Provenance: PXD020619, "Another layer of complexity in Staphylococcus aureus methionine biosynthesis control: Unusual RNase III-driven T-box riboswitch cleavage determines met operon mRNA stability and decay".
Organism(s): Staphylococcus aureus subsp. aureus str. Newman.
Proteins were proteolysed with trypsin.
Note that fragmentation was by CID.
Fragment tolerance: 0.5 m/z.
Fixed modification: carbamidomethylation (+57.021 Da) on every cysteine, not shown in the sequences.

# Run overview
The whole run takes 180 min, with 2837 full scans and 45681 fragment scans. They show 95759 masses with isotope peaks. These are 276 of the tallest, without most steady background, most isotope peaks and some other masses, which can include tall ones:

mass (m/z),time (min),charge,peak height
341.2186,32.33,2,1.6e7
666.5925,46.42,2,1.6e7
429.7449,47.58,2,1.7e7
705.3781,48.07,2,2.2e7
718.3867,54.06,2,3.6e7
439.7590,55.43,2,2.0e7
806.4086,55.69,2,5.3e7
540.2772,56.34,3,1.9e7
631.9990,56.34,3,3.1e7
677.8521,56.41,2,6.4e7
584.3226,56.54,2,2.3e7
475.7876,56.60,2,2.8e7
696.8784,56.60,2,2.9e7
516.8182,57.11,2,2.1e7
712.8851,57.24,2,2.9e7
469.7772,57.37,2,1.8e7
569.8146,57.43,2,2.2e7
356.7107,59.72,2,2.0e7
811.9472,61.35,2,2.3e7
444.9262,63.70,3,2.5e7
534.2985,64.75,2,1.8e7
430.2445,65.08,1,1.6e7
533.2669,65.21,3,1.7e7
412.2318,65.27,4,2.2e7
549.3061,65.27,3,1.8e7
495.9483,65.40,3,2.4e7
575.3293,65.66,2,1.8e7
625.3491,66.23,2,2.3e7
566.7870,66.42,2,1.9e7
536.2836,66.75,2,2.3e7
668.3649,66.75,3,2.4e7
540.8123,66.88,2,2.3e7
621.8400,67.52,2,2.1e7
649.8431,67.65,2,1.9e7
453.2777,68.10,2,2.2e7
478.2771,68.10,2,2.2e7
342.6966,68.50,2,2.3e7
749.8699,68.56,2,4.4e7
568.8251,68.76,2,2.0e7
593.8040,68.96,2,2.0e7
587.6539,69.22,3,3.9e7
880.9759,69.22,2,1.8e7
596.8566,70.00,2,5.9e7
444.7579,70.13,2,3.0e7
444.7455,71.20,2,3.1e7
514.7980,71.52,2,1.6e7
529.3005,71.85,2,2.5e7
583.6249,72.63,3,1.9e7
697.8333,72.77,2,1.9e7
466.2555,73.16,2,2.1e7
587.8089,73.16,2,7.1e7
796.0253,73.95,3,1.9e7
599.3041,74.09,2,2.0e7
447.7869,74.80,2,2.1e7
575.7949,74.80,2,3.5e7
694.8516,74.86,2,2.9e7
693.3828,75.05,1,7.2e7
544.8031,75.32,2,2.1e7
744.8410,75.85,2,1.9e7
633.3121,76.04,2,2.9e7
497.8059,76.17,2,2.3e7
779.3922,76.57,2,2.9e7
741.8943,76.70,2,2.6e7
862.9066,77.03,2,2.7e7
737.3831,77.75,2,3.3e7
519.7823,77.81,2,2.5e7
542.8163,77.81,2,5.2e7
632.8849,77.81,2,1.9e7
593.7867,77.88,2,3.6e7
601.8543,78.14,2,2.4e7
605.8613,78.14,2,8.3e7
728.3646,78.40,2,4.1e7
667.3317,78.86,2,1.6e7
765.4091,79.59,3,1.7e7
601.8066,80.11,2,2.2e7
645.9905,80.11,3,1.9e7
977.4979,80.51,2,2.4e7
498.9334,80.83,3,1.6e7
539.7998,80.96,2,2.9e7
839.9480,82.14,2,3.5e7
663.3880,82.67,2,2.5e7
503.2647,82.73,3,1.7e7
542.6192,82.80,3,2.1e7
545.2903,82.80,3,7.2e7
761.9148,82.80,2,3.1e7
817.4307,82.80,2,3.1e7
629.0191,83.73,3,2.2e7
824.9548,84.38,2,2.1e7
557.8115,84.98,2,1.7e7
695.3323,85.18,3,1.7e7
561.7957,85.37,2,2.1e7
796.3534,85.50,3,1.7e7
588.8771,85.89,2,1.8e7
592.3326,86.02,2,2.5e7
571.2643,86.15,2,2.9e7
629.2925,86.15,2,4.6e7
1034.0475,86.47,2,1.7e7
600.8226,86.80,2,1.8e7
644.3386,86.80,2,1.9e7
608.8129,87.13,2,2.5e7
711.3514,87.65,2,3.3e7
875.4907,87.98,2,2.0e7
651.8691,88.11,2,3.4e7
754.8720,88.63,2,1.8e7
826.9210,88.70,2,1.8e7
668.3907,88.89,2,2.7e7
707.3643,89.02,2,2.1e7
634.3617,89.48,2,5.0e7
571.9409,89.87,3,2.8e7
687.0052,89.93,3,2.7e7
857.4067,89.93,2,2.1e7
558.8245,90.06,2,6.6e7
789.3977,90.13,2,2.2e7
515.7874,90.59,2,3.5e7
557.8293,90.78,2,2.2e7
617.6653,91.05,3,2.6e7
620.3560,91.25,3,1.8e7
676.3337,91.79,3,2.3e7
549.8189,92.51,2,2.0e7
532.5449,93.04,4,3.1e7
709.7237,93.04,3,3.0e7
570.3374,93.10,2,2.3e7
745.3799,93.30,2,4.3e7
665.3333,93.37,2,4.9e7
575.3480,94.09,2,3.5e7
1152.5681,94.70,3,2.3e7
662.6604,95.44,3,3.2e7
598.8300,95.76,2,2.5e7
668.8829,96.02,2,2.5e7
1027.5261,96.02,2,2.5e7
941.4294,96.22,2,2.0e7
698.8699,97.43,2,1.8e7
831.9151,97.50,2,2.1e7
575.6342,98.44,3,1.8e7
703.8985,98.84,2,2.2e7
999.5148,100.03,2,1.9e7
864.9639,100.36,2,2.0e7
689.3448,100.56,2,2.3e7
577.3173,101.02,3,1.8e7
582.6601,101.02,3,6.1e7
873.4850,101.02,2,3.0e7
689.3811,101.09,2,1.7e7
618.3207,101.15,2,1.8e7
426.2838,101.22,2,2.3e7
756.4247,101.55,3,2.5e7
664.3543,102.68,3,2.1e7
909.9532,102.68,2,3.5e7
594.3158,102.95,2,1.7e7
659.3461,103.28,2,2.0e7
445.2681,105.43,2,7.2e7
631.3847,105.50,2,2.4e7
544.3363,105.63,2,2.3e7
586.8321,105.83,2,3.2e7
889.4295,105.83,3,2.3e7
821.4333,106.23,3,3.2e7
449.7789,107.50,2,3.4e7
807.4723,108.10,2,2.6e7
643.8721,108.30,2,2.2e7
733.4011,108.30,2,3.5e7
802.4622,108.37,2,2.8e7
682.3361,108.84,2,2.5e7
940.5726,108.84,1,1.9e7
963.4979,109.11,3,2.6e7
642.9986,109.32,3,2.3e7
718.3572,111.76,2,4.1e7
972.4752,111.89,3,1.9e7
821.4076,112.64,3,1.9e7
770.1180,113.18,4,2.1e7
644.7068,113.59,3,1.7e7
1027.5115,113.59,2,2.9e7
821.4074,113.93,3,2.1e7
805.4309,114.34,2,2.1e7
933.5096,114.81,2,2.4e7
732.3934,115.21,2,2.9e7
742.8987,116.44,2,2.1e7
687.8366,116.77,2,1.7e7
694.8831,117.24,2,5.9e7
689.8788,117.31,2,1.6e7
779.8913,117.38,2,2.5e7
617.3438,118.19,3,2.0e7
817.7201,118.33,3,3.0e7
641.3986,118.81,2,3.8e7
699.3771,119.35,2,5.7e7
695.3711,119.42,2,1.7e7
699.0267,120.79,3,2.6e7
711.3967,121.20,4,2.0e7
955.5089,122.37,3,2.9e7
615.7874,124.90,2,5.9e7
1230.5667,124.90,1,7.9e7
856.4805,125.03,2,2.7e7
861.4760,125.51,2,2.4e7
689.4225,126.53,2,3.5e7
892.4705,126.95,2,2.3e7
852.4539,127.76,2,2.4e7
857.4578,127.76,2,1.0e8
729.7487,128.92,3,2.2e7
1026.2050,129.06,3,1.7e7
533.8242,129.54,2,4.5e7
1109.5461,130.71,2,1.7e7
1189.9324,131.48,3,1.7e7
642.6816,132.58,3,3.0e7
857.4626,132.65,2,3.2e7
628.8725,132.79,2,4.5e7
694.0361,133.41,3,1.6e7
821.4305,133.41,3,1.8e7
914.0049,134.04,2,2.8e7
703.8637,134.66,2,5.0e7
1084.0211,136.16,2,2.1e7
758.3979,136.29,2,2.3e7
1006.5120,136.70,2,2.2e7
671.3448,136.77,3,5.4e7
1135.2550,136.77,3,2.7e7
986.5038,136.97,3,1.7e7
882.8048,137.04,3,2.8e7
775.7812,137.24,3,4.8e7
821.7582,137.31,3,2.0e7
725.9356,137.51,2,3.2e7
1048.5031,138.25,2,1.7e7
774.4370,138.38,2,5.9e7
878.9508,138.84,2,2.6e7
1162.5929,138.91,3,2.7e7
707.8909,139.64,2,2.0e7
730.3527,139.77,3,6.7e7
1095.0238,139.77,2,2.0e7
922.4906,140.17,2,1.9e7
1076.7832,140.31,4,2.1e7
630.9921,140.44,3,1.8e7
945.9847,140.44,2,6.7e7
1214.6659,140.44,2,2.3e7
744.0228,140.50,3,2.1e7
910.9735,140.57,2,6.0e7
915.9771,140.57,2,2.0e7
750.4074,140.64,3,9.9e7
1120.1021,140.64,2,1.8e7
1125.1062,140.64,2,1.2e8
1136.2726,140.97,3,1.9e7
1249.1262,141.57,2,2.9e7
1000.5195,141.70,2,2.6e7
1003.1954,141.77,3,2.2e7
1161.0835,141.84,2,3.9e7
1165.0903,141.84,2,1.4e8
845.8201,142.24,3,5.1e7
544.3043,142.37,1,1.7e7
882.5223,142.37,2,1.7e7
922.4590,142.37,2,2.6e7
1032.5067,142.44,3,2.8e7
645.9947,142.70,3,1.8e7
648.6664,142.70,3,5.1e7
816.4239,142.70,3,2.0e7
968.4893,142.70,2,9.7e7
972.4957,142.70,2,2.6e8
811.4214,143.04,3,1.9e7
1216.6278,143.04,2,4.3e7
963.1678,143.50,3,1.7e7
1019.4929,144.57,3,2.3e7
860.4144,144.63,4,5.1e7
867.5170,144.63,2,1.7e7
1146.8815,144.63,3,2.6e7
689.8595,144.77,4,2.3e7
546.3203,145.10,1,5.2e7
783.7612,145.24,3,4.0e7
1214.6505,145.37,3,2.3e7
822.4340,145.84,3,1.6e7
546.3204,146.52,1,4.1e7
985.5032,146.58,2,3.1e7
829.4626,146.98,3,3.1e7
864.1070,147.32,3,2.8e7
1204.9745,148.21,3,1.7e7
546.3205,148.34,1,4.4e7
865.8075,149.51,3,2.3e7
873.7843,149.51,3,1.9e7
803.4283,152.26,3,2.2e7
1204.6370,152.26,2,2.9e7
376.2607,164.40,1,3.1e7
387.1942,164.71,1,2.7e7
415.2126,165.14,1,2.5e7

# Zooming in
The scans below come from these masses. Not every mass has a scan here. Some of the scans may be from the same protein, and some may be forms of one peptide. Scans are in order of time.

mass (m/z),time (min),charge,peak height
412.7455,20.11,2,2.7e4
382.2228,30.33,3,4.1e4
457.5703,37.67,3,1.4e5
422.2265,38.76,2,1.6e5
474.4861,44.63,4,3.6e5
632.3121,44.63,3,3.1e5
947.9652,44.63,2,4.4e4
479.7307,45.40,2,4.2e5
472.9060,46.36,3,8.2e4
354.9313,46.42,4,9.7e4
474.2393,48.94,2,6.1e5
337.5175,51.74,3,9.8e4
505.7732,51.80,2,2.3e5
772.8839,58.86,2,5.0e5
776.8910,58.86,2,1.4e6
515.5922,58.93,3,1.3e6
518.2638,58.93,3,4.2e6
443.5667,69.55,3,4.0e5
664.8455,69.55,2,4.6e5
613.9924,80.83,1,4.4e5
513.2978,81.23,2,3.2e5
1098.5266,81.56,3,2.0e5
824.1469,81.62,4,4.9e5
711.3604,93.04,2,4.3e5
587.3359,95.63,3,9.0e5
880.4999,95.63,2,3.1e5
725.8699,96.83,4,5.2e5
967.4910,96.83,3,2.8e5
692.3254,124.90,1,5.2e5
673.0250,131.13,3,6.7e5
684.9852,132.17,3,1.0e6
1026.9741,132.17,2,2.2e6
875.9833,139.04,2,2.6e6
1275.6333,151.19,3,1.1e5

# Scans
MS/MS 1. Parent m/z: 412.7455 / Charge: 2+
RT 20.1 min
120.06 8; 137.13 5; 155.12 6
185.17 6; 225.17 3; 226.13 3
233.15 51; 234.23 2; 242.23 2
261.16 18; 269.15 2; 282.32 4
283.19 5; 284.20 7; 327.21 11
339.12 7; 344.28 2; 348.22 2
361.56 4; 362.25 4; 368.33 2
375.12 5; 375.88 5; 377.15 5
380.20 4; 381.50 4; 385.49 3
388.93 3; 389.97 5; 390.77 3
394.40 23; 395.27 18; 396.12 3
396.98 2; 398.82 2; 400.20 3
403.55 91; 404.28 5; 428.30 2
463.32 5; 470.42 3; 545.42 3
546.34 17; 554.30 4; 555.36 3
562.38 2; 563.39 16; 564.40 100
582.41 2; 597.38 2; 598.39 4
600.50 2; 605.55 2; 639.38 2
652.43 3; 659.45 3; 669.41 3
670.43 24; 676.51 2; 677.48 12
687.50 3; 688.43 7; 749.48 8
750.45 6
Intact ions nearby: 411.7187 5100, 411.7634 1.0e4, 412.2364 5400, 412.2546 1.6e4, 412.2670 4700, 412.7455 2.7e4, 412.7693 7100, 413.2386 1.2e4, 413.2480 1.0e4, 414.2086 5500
Match: FLTK[+8.0142]GDK[+8.0142] - 0.99
Source protein: Translation initiation factor IF-3 (infC, A6QHL4)
Fragment annotation:
137.13,y1-H2O
155.12,y1
233.15,a2
261.16,b2
327.21,y3
344.28,b3-H2O
362.25,b3
403.55,precursor-H2O²⁺
463.32,y4
546.34,y5-H2O
564.40,y5
652.43,b6-H2O
659.45,y6-H2O
670.43,b6
677.48,y6

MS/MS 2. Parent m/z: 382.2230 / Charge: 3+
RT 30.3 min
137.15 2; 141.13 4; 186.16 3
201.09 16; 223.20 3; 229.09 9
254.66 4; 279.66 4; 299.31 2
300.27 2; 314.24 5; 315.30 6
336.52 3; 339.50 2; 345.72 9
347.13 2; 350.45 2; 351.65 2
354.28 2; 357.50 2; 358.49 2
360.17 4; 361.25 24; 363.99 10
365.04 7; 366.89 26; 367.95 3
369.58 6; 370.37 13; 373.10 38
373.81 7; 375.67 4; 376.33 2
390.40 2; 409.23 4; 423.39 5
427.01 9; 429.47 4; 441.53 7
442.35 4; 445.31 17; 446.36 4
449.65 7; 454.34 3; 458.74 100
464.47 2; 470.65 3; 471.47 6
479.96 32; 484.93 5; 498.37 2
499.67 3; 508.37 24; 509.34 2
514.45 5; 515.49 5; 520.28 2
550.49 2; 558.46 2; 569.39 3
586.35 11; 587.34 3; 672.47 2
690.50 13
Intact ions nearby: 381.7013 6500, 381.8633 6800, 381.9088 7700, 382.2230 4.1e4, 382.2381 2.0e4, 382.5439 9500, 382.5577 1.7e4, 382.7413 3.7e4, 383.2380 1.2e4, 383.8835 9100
Match: unidentified

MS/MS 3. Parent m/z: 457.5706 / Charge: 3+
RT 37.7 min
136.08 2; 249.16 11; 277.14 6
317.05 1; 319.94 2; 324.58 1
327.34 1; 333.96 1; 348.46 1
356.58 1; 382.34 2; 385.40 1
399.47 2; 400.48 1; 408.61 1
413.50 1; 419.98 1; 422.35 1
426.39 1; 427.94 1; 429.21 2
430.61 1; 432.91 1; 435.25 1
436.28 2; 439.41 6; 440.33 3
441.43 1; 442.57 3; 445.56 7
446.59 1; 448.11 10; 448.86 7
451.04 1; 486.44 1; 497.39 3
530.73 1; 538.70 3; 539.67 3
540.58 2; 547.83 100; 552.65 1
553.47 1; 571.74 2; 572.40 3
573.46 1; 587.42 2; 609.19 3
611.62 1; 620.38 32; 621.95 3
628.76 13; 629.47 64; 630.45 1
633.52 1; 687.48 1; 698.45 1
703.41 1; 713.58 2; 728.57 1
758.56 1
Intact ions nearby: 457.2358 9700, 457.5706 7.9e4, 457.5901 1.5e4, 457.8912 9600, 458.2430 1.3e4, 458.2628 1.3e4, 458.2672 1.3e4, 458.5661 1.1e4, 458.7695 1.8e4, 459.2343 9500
Match: IYTNMDK[+8.0142]DVQK[+8.0142] - 0.99
Source protein: Penicillin binding protein 2 (pbpB, A0A0H3KCS5)
Fragment annotation:
249.16,a2 or y4²⁺
277.14,b2
382.34,y3
547.83,y9²⁺
609.19,b10²⁺
620.38,y10-H2O²⁺
629.47,y10²⁺

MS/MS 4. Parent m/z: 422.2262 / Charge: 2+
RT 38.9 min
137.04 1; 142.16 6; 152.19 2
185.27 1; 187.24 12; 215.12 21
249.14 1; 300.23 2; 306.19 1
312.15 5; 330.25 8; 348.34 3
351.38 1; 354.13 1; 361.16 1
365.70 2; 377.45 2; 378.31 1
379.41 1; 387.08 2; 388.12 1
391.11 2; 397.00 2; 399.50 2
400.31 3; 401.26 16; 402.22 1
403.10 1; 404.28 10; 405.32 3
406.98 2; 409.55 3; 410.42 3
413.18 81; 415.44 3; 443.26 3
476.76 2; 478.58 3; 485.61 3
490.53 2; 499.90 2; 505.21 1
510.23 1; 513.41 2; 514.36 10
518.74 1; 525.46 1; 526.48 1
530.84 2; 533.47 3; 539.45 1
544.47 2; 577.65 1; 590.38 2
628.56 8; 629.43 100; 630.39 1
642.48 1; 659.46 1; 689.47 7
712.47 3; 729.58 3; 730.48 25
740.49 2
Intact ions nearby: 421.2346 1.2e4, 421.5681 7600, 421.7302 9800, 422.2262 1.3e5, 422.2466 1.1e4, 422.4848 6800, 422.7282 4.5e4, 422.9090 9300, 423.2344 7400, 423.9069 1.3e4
Match: ITDLTDR[+10.0083] - 0.99
Source protein: Beta-ketoacyl-[acyl-carrier-protein] synthase III (fabH, A6QFJ3)
Fragment annotation:
187.24,a2
215.12,b2
300.23,y2
312.15,b3-H2O
330.25,b3
401.26,y3
402.22,y3 13C
413.18,precursor-H2O²⁺
443.26,b4
514.36,y4
629.43,y5
630.39,y5 13C
712.47,y6-H2O
730.48,y6

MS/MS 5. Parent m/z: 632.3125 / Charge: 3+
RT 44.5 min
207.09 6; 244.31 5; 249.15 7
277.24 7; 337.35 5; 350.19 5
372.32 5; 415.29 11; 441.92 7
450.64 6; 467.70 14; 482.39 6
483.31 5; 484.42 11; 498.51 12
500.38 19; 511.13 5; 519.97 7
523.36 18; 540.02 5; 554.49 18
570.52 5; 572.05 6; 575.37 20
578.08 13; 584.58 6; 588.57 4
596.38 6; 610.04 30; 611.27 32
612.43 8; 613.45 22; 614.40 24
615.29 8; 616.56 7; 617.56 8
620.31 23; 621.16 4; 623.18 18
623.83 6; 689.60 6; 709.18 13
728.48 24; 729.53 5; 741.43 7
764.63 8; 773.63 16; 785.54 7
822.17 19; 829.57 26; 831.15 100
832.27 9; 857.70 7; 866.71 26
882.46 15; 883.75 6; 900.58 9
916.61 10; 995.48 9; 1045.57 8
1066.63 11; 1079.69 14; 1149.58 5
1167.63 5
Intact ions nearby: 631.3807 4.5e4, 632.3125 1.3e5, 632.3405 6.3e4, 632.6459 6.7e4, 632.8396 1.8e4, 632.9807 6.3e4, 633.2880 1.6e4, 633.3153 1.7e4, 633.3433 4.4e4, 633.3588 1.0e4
Match: YADECKDIATVEQKPK - 0.99
Source protein: Translation initiation factor IF-3 (infC, A6QHL4)
Fragment annotation:
207.09,a2
244.31,y2
350.19,b3
372.32,y3
415.29,y7²⁺
482.39,y4-H2O
498.51,b8²⁺ or y9-H2O²⁺
500.38,y4
554.49,y14³⁺
575.37,b10-H2O²⁺
584.58,b10²⁺
611.27,a5
709.18,y12²⁺
728.48,y6
729.53,y6 13C
773.63,y13²⁺
822.17,y14-H2O²⁺
829.57,y7
831.15,y14²⁺
866.71,y15²⁺
882.46,b7
900.58,y8
995.48,b8
1066.63,b9
1149.58,b10-H2O
1167.63,b10

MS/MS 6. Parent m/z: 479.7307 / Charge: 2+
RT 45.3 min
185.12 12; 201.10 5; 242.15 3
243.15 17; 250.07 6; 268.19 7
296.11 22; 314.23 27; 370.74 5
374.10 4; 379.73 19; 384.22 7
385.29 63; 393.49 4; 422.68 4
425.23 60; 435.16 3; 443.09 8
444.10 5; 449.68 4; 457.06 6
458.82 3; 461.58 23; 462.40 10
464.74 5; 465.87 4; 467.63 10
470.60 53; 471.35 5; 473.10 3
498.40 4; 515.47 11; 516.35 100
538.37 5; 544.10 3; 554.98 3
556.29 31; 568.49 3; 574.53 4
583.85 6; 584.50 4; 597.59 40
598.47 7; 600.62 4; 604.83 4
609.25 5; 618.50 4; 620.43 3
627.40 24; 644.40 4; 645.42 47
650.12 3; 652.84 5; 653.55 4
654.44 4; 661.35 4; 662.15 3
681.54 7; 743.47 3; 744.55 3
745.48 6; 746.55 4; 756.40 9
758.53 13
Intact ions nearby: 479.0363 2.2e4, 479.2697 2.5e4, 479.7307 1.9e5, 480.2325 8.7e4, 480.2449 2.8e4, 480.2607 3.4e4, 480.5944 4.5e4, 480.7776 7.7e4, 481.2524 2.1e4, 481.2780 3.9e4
Match: EALEMAER[+10.0083] - 0.99
Source protein: Translation initiation factor IF-3 (infC, A6QHL4)
Fragment annotation:
185.12,y1
201.10,b2
296.11,b3-H2O or y2-H2O
314.23,y2 or b3
379.73,y6²⁺
385.29,y3
425.23,b4-H2O
470.60,precursor-H2O²⁺
498.40,y4-H2O
516.35,y4
556.29,b5-H2O
627.40,b6-H2O or y5-H2O
645.42,y5
756.40,b7-H2O
758.53,y6

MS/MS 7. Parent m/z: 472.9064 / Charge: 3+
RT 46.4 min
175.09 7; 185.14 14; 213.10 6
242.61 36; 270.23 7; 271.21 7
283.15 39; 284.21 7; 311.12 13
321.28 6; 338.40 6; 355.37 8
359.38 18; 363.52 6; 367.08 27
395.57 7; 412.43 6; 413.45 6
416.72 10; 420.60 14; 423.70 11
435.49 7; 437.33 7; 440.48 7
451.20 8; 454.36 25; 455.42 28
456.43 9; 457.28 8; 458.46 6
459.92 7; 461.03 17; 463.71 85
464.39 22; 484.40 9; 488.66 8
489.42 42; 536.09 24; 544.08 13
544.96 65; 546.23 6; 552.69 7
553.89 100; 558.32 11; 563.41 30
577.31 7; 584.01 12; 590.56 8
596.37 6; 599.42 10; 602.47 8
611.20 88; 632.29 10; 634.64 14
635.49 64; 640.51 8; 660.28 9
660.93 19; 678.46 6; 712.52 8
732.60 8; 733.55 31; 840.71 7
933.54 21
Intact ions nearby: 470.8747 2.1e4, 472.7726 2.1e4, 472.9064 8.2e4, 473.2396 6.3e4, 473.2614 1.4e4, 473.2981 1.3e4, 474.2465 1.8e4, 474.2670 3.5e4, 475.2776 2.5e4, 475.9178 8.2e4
Match: FYEHGALDYK[+8.0142]R[+10.0083] - 0.99
Source protein: Penicillin binding protein 2 (pbpB, A0A0H3KCS5)
Fragment annotation:
185.14,y1
242.61,y3²⁺
283.15,a2
311.12,b2
321.28,y2
420.60,y7²⁺
484.40,y3
489.42,y8²⁺
544.96,y9-H2O²⁺
553.89,y9²⁺
577.31,b4
599.42,y4
635.49,y10²⁺
712.52,y5
840.71,y7
933.54,b8

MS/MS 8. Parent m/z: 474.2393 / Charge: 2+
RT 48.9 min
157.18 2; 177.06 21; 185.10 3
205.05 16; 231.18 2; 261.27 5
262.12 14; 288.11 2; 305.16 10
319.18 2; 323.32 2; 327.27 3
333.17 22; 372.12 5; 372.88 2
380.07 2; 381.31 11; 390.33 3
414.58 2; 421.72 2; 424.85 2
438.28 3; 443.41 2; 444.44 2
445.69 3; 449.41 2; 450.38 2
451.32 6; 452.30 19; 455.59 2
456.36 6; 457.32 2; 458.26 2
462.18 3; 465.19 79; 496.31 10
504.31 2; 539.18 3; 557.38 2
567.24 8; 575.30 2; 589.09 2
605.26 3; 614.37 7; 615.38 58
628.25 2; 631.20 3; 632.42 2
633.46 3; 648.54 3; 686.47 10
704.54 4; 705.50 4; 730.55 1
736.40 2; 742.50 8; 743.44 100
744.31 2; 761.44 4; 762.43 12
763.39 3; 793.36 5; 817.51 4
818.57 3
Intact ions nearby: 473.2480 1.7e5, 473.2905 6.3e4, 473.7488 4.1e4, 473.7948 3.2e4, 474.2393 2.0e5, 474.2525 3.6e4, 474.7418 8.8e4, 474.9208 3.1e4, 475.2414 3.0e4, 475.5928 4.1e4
Match: GFGAYAPEK[+8.0142] - 0.99
Source protein: Beta-ketoacyl-[acyl-carrier-protein] synthase III (fabH, A6QFJ3)
Fragment annotation:
177.06,a2
205.05,b2
262.12,b3
305.16,a4
333.17,b4
381.31,y3
452.30,y4
465.19,precursor-H2O²⁺
496.31,b5
567.24,b6
615.38,y5
686.47,y6
743.44,y7
744.31,y7 13C
793.36,b8

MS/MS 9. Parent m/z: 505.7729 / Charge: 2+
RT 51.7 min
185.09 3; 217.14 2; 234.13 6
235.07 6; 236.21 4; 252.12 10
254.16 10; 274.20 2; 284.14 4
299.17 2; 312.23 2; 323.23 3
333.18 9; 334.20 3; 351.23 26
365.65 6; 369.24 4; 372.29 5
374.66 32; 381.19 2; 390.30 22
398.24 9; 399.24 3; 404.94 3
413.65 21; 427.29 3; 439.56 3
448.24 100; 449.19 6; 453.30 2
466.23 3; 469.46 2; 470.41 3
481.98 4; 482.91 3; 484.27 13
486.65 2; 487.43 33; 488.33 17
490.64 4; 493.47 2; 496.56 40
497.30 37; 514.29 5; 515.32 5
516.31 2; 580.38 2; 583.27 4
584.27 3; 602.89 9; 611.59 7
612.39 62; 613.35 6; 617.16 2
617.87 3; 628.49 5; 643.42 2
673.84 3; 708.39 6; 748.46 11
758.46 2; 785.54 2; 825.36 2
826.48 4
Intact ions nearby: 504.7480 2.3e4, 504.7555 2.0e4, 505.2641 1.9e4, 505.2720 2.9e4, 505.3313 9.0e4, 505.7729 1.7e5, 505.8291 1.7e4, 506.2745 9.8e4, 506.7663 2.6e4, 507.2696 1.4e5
Match: DFK[+8.0142]DVVNR[+10.0083] - 0.99
Source protein: Penicillin binding protein 2 (pbpB, A0A0H3KCS5)
Fragment annotation:
185.09,y1
235.07,a2
299.17,y2
374.66,y6²⁺
398.24,y3
399.24,b3
413.65,b7²⁺
448.24,y7²⁺
496.56,precursor-H2O²⁺
497.30,y4
514.29,b4
612.39,y5
613.35,b5
748.46,y6
826.48,b7

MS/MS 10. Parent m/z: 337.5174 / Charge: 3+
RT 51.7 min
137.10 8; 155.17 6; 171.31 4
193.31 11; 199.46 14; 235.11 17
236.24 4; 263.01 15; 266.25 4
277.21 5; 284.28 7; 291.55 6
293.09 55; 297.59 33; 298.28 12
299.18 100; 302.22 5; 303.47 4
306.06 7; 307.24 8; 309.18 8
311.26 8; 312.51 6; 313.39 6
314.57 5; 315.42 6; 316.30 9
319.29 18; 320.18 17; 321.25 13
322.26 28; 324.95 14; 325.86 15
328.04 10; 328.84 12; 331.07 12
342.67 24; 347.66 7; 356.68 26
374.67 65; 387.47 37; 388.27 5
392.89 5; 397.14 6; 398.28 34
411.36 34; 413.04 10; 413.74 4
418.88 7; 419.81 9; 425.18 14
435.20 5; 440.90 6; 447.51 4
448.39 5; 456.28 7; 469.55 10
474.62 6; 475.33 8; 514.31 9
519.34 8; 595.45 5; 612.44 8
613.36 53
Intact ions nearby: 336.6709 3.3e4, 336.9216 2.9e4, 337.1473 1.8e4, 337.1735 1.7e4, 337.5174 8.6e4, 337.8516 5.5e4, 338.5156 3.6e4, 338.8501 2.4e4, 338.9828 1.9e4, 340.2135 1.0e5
The same neutral mass as scan 9, in a different charge state and at about the same time. The peaks in common include that scan's b4, b5, b7²⁺, y2, y3, y5, y6²⁺ and y7²⁺.
Match: DFK[+8.0142]DVVNR[+10.0083] - 0.99
Source protein: Penicillin binding protein 2 (pbpB, A0A0H3KCS5)
Fragment annotation:
235.11,a2
263.01,b2
299.18,y2
356.68,b6²⁺
374.67,y6²⁺
398.28,y3
413.74,b7²⁺
448.39,y7²⁺
514.31,b4
612.44,y5
613.36,b5

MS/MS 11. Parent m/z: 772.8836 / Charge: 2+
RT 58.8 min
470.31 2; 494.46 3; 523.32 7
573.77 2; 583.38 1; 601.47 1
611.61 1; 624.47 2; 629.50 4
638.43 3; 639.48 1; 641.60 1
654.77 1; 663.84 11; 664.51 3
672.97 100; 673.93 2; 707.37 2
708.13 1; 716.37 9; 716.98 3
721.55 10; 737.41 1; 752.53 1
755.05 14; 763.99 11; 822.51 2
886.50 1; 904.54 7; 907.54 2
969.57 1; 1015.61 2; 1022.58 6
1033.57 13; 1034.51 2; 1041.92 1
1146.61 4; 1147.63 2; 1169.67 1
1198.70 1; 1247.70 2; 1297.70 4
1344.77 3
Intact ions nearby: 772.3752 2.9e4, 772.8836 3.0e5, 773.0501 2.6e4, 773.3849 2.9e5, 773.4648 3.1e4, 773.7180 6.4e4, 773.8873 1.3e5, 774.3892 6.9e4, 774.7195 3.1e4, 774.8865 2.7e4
Match: LSPTIEEHDFQTK - 0.99
Source protein: Translation initiation factor IF-3 (infC, A6QHL4)
Fragment annotation:
494.46,b5-H2O
523.32,y4
638.43,y5
639.48,y5 13C
663.84,y11-H2O²⁺
672.97,y11²⁺
716.37,y12²⁺
763.99,precursor-H2O²⁺
904.54,y7
907.54,b8
1022.58,b9
1033.57,y8
1034.51,y8 13C
1146.61,y9
1147.63,y9 13C
1169.67,b10
1247.70,y10
1297.70,b11
1344.77,y11

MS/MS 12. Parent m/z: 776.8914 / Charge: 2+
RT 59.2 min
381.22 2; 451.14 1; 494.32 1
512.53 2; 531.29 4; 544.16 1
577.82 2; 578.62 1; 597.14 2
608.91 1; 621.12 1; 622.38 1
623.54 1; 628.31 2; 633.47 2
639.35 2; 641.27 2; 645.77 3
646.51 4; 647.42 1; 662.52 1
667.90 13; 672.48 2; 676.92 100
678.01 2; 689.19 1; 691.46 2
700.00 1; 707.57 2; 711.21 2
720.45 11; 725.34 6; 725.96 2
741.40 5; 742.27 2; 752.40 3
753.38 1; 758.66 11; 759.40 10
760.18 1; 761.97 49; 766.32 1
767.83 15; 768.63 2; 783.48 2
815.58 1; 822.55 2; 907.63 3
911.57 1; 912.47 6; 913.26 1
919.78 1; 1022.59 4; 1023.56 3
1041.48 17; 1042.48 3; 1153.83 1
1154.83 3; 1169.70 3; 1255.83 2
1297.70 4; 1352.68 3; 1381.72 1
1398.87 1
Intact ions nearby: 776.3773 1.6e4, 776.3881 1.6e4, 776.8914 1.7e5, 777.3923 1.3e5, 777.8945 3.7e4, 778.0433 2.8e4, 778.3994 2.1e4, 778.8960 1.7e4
Relative to scan 11, this peptide measures about 8.02 Da heavier. Shared peaks include that scan's b8, b9, b10 and b11. Moved by the same mass: scan 11's y4 to 531.29, y5 to 646.51, y7 to 912.47, y8 to 1041.48, y9 to 1154.83.
Match: LSPTIEEHDFQTK[+8.0142] - 0.99
Source protein: Translation initiation factor IF-3 (infC, A6QHL4)
Fragment annotation:
531.29,y4
577.82,y9²⁺
646.51,y5
647.42,y5 13C
667.90,y11-H2O²⁺
676.92,y11²⁺
720.45,y12²⁺
752.40,b7-H2O
753.38,b7-H2O 13C
767.83,precursor-H2O²⁺
783.48,y6
907.63,b8
912.47,y7
1022.59,b9
1041.48,y8
1042.48,y8 13C
1154.83,y9
1169.70,b10
1255.83,y10
1297.70,b11
1352.68,y11

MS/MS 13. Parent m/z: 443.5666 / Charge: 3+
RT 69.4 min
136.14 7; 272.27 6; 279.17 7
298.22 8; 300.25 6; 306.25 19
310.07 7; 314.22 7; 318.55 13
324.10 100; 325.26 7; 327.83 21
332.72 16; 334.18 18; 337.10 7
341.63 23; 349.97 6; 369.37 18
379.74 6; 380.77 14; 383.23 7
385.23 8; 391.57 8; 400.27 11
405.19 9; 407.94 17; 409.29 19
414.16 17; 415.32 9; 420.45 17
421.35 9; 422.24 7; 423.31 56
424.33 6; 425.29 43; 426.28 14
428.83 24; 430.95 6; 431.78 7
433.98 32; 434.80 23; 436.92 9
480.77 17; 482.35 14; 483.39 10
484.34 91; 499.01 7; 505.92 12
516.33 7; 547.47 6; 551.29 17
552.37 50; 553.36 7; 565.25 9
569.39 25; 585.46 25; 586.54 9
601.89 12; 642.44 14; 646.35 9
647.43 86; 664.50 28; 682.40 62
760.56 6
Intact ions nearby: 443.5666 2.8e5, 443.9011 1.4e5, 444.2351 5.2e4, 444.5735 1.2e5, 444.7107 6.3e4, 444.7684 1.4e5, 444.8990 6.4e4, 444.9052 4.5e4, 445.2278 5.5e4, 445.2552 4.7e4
Match: SHGTVSIYDALR[+10.0083] - 0.50; else SHGTVSIYDAIR[+10.0083] - 0.50
The I/L forms fit the peaks equally well.
Source protein: Penicillin binding protein 2 (pbpB, A0A0H3KCS5)
Fragment annotation for the leading candidate:
136.14,Y immonium
298.22,y2
332.72,b7-H2O²⁺
369.37,y3
380.77,y6²⁺
383.23,b4
423.31,b8²⁺
480.77,b9²⁺
482.35,b5
484.34,y4
516.33,b10²⁺
551.29,b6-H2O
569.39,b6
647.43,y5
682.40,b7
760.56,y6

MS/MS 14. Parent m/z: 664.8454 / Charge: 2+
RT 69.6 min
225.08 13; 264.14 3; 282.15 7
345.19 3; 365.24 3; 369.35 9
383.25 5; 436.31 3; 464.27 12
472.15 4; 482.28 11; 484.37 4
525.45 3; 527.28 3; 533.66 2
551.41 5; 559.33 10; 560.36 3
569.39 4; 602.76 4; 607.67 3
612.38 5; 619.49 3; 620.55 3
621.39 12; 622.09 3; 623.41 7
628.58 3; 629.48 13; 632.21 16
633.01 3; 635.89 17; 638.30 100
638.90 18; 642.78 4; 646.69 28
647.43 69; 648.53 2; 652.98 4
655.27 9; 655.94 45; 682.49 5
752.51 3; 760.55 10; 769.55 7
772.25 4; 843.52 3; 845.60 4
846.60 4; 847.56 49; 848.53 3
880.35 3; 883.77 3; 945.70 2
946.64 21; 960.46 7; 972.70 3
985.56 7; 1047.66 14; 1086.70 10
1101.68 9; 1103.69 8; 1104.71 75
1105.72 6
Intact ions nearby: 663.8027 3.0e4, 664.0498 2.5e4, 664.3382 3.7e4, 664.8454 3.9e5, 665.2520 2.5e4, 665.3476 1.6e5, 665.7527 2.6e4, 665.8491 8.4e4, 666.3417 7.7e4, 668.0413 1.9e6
Match: SHGTVSIYDALR[+10.0083] - 0.50; else SHGTVSIYDAIR[+10.0083] - 0.50
The I/L forms fit the peaks equally well.
Source protein: Penicillin binding protein 2 (pbpB, A0A0H3KCS5)
Fragment annotation for the leading candidate:
225.08,b2
264.14,b3-H2O
282.15,b3
365.24,b4-H2O
369.35,y3
383.25,b4
464.27,b5-H2O
482.28,b5
484.37,y4
551.41,b6-H2O
569.39,b6
621.39,y11²⁺
629.48,y5-H2O
647.43,y5
648.53,y5 13C
655.94,precursor-H2O²⁺
682.49,b7
760.55,y6
845.60,b8
847.56,y7
848.53,y7 13C
946.64,y8
960.46,b9
1047.66,y9
1086.70,y10-H2O
1104.71,y10
1105.72,y10 13C

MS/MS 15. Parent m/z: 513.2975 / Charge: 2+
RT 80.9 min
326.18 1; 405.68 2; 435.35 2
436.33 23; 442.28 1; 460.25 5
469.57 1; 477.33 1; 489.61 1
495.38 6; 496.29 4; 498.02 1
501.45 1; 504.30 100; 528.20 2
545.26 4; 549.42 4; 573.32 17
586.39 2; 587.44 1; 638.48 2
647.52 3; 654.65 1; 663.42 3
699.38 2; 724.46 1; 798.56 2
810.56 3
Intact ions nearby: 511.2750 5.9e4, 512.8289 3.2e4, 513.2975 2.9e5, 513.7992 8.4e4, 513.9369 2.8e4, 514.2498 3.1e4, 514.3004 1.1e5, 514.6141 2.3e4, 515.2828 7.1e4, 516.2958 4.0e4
Match: QSFNIPALK[+8.0142] - 0.99
Source protein: Penicillin binding protein 2 (pbpB, A0A0H3KCS5)
Fragment annotation:
436.33,y4
460.25,b4-NH3
504.30,precursor-H2O²⁺
549.42,y5
573.32,b5-NH3
663.42,y6
810.56,y7

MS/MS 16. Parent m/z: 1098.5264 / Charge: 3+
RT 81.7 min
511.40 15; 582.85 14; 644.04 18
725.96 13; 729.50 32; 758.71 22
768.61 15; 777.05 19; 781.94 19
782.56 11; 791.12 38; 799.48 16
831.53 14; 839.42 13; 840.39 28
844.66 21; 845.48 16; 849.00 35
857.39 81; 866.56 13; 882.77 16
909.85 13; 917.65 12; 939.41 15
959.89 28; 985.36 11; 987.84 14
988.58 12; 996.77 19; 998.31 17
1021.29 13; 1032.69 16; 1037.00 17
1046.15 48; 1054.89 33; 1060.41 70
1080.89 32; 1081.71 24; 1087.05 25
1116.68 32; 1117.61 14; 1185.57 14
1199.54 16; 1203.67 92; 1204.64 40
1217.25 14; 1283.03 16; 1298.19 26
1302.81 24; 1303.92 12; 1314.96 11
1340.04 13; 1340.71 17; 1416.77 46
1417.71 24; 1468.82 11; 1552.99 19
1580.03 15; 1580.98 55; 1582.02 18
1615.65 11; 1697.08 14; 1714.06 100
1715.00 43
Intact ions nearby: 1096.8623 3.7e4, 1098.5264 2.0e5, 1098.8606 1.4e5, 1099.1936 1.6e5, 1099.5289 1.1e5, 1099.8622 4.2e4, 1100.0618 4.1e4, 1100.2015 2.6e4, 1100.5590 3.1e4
Match: DGEDFK[+8.0142]R[+10.0083]PSSVSGSIPSINVSGSQDNNTTNR[+10.0083] - 0.90
Source protein: Penicillin binding protein 2 (pbpB, A0A0H3KCS5)
Fragment annotation:
729.50,y6
791.12,b15²⁺
844.66,y7
857.39,y16²⁺
866.56,b7
987.84,b19-H2O²⁺
996.77,b19²⁺
1032.69,b9-H2O
1046.15,b20²⁺
1060.41,y30³⁺
1080.89,b21-H2O²⁺
1116.68,y10
1117.61,y10 13C
1203.67,y11
1204.64,y11 13C
1302.81,y12
1303.92,y12 13C
1416.77,y13
1417.71,y13 13C
1580.98,b15
1582.02,b15 13C
1714.06,y16
1715.00,y16 13C

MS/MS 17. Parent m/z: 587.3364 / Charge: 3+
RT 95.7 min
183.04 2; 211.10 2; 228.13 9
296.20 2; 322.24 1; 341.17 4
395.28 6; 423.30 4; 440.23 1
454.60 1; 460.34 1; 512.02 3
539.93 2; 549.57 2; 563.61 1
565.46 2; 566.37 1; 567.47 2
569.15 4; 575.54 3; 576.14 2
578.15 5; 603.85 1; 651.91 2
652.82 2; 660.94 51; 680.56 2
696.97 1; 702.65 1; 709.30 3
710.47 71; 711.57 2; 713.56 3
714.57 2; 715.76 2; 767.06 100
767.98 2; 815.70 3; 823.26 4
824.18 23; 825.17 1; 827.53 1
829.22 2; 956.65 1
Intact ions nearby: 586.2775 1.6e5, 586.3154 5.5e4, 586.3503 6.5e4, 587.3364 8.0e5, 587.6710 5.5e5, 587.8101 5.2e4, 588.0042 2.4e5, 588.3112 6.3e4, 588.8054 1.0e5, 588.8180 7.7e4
Match: LNIVNQGLLDPEK[+8.0142]YK[+8.0142] - 0.99
Source protein: Uncharacterized protein (NWMN_1818, A0A0H3KDS2)
Fragment annotation:
228.13,b2
341.17,b3
423.30,b4-NH3
660.94,y11²⁺
680.56,y5
710.47,y12²⁺
767.06,y13²⁺
824.18,y14²⁺

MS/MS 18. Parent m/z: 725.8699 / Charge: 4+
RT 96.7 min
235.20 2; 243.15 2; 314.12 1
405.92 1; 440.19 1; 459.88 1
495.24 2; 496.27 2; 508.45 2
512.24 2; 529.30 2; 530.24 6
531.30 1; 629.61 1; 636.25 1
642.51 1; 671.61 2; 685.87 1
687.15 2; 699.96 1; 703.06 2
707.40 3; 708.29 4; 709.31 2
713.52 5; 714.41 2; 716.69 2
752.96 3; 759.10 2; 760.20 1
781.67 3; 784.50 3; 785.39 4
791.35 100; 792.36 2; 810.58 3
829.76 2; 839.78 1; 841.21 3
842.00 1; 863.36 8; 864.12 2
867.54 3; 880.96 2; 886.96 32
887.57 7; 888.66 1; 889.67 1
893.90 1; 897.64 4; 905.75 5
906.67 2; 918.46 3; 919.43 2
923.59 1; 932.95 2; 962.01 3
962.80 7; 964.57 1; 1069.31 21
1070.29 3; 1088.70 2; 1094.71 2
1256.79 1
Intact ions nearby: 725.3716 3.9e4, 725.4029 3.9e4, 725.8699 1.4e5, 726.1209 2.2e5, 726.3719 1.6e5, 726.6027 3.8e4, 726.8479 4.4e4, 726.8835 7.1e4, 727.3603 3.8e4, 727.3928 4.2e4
Match: NQATDPHPTGSSLK[+8.0142]PFLAYGPAIENMK[+8.0142] - 0.99
Source protein: Penicillin binding protein 2 (pbpB, A0A0H3KCS5)
Fragment annotation:
243.15,b2
530.24,b5
531.30,b5 13C
713.52,y6
714.41,y6 13C
759.10,y21³⁺
791.35,y22³⁺
810.58,y7
863.36,y24³⁺
867.54,y8
886.96,y25³⁺
1069.31,y20²⁺
1094.71,b21²⁺

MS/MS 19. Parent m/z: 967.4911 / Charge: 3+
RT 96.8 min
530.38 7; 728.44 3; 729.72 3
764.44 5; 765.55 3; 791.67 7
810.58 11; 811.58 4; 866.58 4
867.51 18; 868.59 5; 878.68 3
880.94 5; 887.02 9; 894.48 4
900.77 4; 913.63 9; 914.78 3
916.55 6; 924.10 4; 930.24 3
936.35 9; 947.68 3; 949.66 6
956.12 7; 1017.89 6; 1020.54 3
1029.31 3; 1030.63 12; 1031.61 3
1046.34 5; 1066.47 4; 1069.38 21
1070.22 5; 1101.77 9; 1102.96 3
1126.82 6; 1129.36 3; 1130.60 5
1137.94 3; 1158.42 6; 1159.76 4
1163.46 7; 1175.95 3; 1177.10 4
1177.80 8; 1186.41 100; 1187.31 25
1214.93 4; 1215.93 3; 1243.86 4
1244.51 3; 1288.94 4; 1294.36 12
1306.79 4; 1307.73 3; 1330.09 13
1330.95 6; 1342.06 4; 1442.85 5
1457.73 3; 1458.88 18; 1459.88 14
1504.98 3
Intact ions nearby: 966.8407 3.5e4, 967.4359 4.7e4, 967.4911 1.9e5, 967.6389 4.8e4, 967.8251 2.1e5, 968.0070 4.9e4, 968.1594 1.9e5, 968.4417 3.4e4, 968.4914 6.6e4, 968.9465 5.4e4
Same neutral mass as scan 18, at another charge and at about the same time. Shared peaks include scan 18's b5, y7, y8, y20²⁺ and y25³⁺.
Match: NQATDPHPTGSSLK[+8.0142]PFLAYGPAIENMK[+8.0142] - 0.99
Source protein: Penicillin binding protein 2 (pbpB, A0A0H3KCS5)
Fragment annotation:
530.38,b5
764.44,b7
765.55,b7 13C
810.58,y7
811.58,y7 13C
867.51,y8
868.59,y8 13C
887.02,y25³⁺
900.77,b17²⁺
936.35,b18²⁺
1030.63,y9
1031.61,y9 13C
1069.38,y20²⁺
1101.77,y10
1102.96,y10 13C
1137.94,y21²⁺
1186.41,y22²⁺
1243.86,y23²⁺
1294.36,y24²⁺
1306.79,b13
1307.73,b13 13C
1330.09,y25²⁺
1442.85,b14
1458.88,y13
1459.88,y13 13C

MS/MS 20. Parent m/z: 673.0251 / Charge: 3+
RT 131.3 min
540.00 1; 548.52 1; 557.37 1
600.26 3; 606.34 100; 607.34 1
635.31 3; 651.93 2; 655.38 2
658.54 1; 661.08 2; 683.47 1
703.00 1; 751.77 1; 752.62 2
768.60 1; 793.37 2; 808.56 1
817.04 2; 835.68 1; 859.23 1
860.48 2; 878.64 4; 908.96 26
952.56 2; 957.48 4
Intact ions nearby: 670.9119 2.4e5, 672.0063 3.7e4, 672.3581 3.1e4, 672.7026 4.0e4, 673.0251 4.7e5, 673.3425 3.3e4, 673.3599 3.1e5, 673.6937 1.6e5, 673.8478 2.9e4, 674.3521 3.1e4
Match: LSPSEVTAIADALGQLR[+10.0083]HE - 0.90
Source protein: Uncharacterized protein (NWMN_1818, A0A0H3KDS2)
Fragment annotation:
606.34,y17³⁺
908.96,y17²⁺

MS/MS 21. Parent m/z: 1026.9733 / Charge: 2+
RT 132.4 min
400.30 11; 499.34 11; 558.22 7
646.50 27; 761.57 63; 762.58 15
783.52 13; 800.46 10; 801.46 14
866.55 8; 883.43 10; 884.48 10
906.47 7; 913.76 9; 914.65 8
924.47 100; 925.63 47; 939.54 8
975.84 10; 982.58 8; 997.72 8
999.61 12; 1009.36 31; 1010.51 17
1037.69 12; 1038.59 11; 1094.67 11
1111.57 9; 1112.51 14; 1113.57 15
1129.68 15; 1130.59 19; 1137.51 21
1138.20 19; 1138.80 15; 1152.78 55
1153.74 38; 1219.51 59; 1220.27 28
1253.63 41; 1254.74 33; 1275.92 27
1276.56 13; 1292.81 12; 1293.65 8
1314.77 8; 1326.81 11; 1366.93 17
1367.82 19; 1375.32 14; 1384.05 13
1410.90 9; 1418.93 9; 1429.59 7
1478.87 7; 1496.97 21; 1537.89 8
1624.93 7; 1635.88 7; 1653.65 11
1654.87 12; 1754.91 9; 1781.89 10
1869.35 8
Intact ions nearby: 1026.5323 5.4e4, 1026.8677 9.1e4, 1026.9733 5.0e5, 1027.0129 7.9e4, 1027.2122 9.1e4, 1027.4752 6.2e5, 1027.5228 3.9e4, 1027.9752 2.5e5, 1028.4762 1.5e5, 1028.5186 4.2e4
Match: NANEEELTDIYDFVQSR[+10.0083] - 0.99
Source protein: Uncharacterized protein (NWMN_1818, A0A0H3KDS2)
Fragment annotation:
400.30,y3
499.34,y4
558.22,b5
646.50,y5
761.57,y6
762.58,y6 13C
783.52,b7-NH3
800.46,b7
883.43,b8-H2O
906.47,y7-H2O
924.47,y7
925.63,y7 13C
999.61,b9-NH3
1037.69,y8
1111.57,b10-H2O
1112.51,b10-NH3
1129.68,b10
1152.78,y9
1153.74,y9 13C
1253.63,y10
1254.74,y10 13C
1292.81,b11
1293.65,b11 13C
1366.93,y11
1478.87,y12-NH3
1537.89,b13-NH3
1624.93,y13
1635.88,b14-H2O
1653.65,b14
1781.89,b15

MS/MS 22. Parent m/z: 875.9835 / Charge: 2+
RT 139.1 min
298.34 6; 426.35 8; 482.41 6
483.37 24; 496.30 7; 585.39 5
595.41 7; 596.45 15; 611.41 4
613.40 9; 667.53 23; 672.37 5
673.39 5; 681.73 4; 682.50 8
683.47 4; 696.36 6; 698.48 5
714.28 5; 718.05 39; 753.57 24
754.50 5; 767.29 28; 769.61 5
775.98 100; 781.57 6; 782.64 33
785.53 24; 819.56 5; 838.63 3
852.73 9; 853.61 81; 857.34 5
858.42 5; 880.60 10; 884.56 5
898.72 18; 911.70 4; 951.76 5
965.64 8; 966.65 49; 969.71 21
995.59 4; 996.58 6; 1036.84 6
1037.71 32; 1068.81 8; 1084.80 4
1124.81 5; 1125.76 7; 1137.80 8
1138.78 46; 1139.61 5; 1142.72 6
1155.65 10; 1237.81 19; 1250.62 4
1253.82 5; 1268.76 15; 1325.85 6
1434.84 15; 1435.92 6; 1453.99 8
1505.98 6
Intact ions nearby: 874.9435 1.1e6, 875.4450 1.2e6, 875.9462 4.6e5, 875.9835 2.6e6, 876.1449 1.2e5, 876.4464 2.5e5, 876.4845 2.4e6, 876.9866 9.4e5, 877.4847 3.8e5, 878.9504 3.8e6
Match: LSPSEVTAIADALGQLR[+10.0083] - 0.99
Source protein: Uncharacterized protein (NWMN_1818, A0A0H3KDS2)
Fragment annotation:
426.35,y3
483.37,y4
496.30,b5-H2O
585.39,a6
595.41,b6-H2O
596.45,y5
613.40,b6
667.53,y6
696.36,b7-H2O
767.29,y15-H2O²⁺
775.98,y15²⁺
782.64,y7
785.53,b8
819.56,y16²⁺
853.61,y8
880.60,b9-H2O
898.72,b9
951.76,b10-H2O
966.65,y9
969.71,b10
1037.71,y10
1084.80,b11
1137.80,b12-H2O
1138.78,y11
1139.61,y11 13C
1155.65,b12
1237.81,y12
1268.76,b13
1325.85,b14

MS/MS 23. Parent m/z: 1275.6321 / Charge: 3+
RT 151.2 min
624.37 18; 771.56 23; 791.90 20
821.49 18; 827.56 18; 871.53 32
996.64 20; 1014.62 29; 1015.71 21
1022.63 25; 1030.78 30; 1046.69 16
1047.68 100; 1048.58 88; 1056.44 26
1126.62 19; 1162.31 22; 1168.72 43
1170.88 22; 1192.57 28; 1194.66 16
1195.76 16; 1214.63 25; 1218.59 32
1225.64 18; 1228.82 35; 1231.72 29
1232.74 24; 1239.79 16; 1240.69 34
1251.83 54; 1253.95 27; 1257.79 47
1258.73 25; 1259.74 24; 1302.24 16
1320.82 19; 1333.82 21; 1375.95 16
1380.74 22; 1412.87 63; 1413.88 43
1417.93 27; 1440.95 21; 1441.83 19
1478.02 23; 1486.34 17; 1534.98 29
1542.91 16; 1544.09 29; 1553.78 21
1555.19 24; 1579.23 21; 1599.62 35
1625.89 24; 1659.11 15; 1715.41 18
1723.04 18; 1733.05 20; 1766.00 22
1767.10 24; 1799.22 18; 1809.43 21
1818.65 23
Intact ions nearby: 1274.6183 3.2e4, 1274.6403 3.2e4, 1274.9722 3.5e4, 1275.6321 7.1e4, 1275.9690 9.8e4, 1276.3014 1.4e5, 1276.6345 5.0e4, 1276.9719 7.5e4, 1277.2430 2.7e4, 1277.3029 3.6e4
Match: AIADAGIQPEDIDMIIVATATGDMPFPTVANMLQER[+10.0083] - 0.90
Source protein: Beta-ketoacyl-[acyl-carrier-protein] synthase III (fabH, A6QFJ3)
Fragment annotation:
871.53,y7
1030.78,y19²⁺
1046.69,b21-H2O²⁺
1168.72,y10
1194.66,b12
1412.87,y12
1413.88,y12 13C
1440.95,b14
1441.83,b14 13C
1478.02,b29²⁺
1553.78,b15
1659.11,y14
1766.00,b17
1767.10,b17 13C

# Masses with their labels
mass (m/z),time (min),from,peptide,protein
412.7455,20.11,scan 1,FLTK[+8.0142]GDK[+8.0142],infC
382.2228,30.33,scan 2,unknown,-
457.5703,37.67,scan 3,IYTNMDK[+8.0142]DVQK[+8.0142],pbpB
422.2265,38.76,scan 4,ITDLTDR[+10.0083],fabH
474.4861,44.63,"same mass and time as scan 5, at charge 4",YADECKDIATVEQKPK,infC
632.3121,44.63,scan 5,YADECKDIATVEQKPK,infC
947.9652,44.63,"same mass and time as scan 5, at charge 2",YADECKDIATVEQKPK,infC
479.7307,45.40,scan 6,EALEMAER[+10.0083],infC
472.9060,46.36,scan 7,FYEHGALDYK[+8.0142]R[+10.0083],pbpB
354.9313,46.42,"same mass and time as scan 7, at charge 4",FYEHGALDYK[+8.0142]R[+10.0083],pbpB
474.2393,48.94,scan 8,GFGAYAPEK[+8.0142],fabH
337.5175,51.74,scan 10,DFK[+8.0142]DVVNR[+10.0083],pbpB
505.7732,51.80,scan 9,DFK[+8.0142]DVVNR[+10.0083],pbpB
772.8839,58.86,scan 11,LSPTIEEHDFQTK,infC
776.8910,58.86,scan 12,LSPTIEEHDFQTK[+8.0142],infC
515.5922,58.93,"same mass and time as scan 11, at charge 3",LSPTIEEHDFQTK,infC
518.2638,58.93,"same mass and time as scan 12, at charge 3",LSPTIEEHDFQTK[+8.0142],infC
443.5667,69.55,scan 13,SHGTVSIYDALR[+10.0083] (I or L uncertain),pbpB
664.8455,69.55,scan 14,SHGTVSIYDALR[+10.0083] (I or L uncertain),pbpB
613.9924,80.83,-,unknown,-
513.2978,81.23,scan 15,QSFNIPALK[+8.0142],pbpB
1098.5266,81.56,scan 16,DGEDFK[+8.0142]R[+10.0083]PSSVSGSIPSINVSGSQDNNTTNR[+10.0083],pbpB
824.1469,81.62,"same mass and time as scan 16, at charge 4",DGEDFK[+8.0142]R[+10.0083]PSSVSGSIPSINVSGSQDNNTTNR[+10.0083],pbpB
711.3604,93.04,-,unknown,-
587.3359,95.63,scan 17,LNIVNQGLLDPEK[+8.0142]YK[+8.0142],Uncharacterized protein (A0A0H3KDS2)
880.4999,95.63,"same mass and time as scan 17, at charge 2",LNIVNQGLLDPEK[+8.0142]YK[+8.0142],Uncharacterized protein (A0A0H3KDS2)
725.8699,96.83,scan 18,NQATDPHPTGSSLK[+8.0142]PFLAYGPAIENMK[+8.0142],pbpB
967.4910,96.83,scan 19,NQATDPHPTGSSLK[+8.0142]PFLAYGPAIENMK[+8.0142],pbpB
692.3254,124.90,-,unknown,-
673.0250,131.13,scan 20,LSPSEVTAIADALGQLR[+10.0083]HE,Uncharacterized protein (A0A0H3KDS2)
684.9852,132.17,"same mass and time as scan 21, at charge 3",NANEEELTDIYDFVQSR[+10.0083],Uncharacterized protein (A0A0H3KDS2)
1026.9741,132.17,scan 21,NANEEELTDIYDFVQSR[+10.0083],Uncharacterized protein (A0A0H3KDS2)
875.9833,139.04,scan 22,LSPSEVTAIADALGQLR[+10.0083],Uncharacterized protein (A0A0H3KDS2)
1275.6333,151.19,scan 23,AIADAGIQPEDIDMIIVATATGDMPFPTVANMLQER[+10.0083],fabH

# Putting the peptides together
- Scans 1, 5, 6, 11 and 12: 4 peptides of Translation initiation factor IF-3 (infC, A6QHL4). These scans cover residues 37-44, 94-106, 113-119 and 144-159 of its 175 residues.
- Scans 3, 7, 9, 10, 13, 14, 15, 16, 18 and 19: 7 peptides of Penicillin binding protein 2 (pbpB, A0A0H3KCS5). These scans cover residues 118-128, 331-341, 380-414, 441-461 and 659-689 of its 727 residues.
- Scans 4, 8 and 23: 3 peptides of Beta-ketoacyl-[acyl-carrier-protein] synthase III (fabH, A6QFJ3). These scans cover residues 7-15, 62-97 and 145-151 of its 313 residues.
- Scans 17, 20, 21 and 22: 4 peptides of Uncharacterized protein (NWMN_1818, A0A0H3KDS2). These scans cover residues 14-45 and 48-66 of its 66 residues.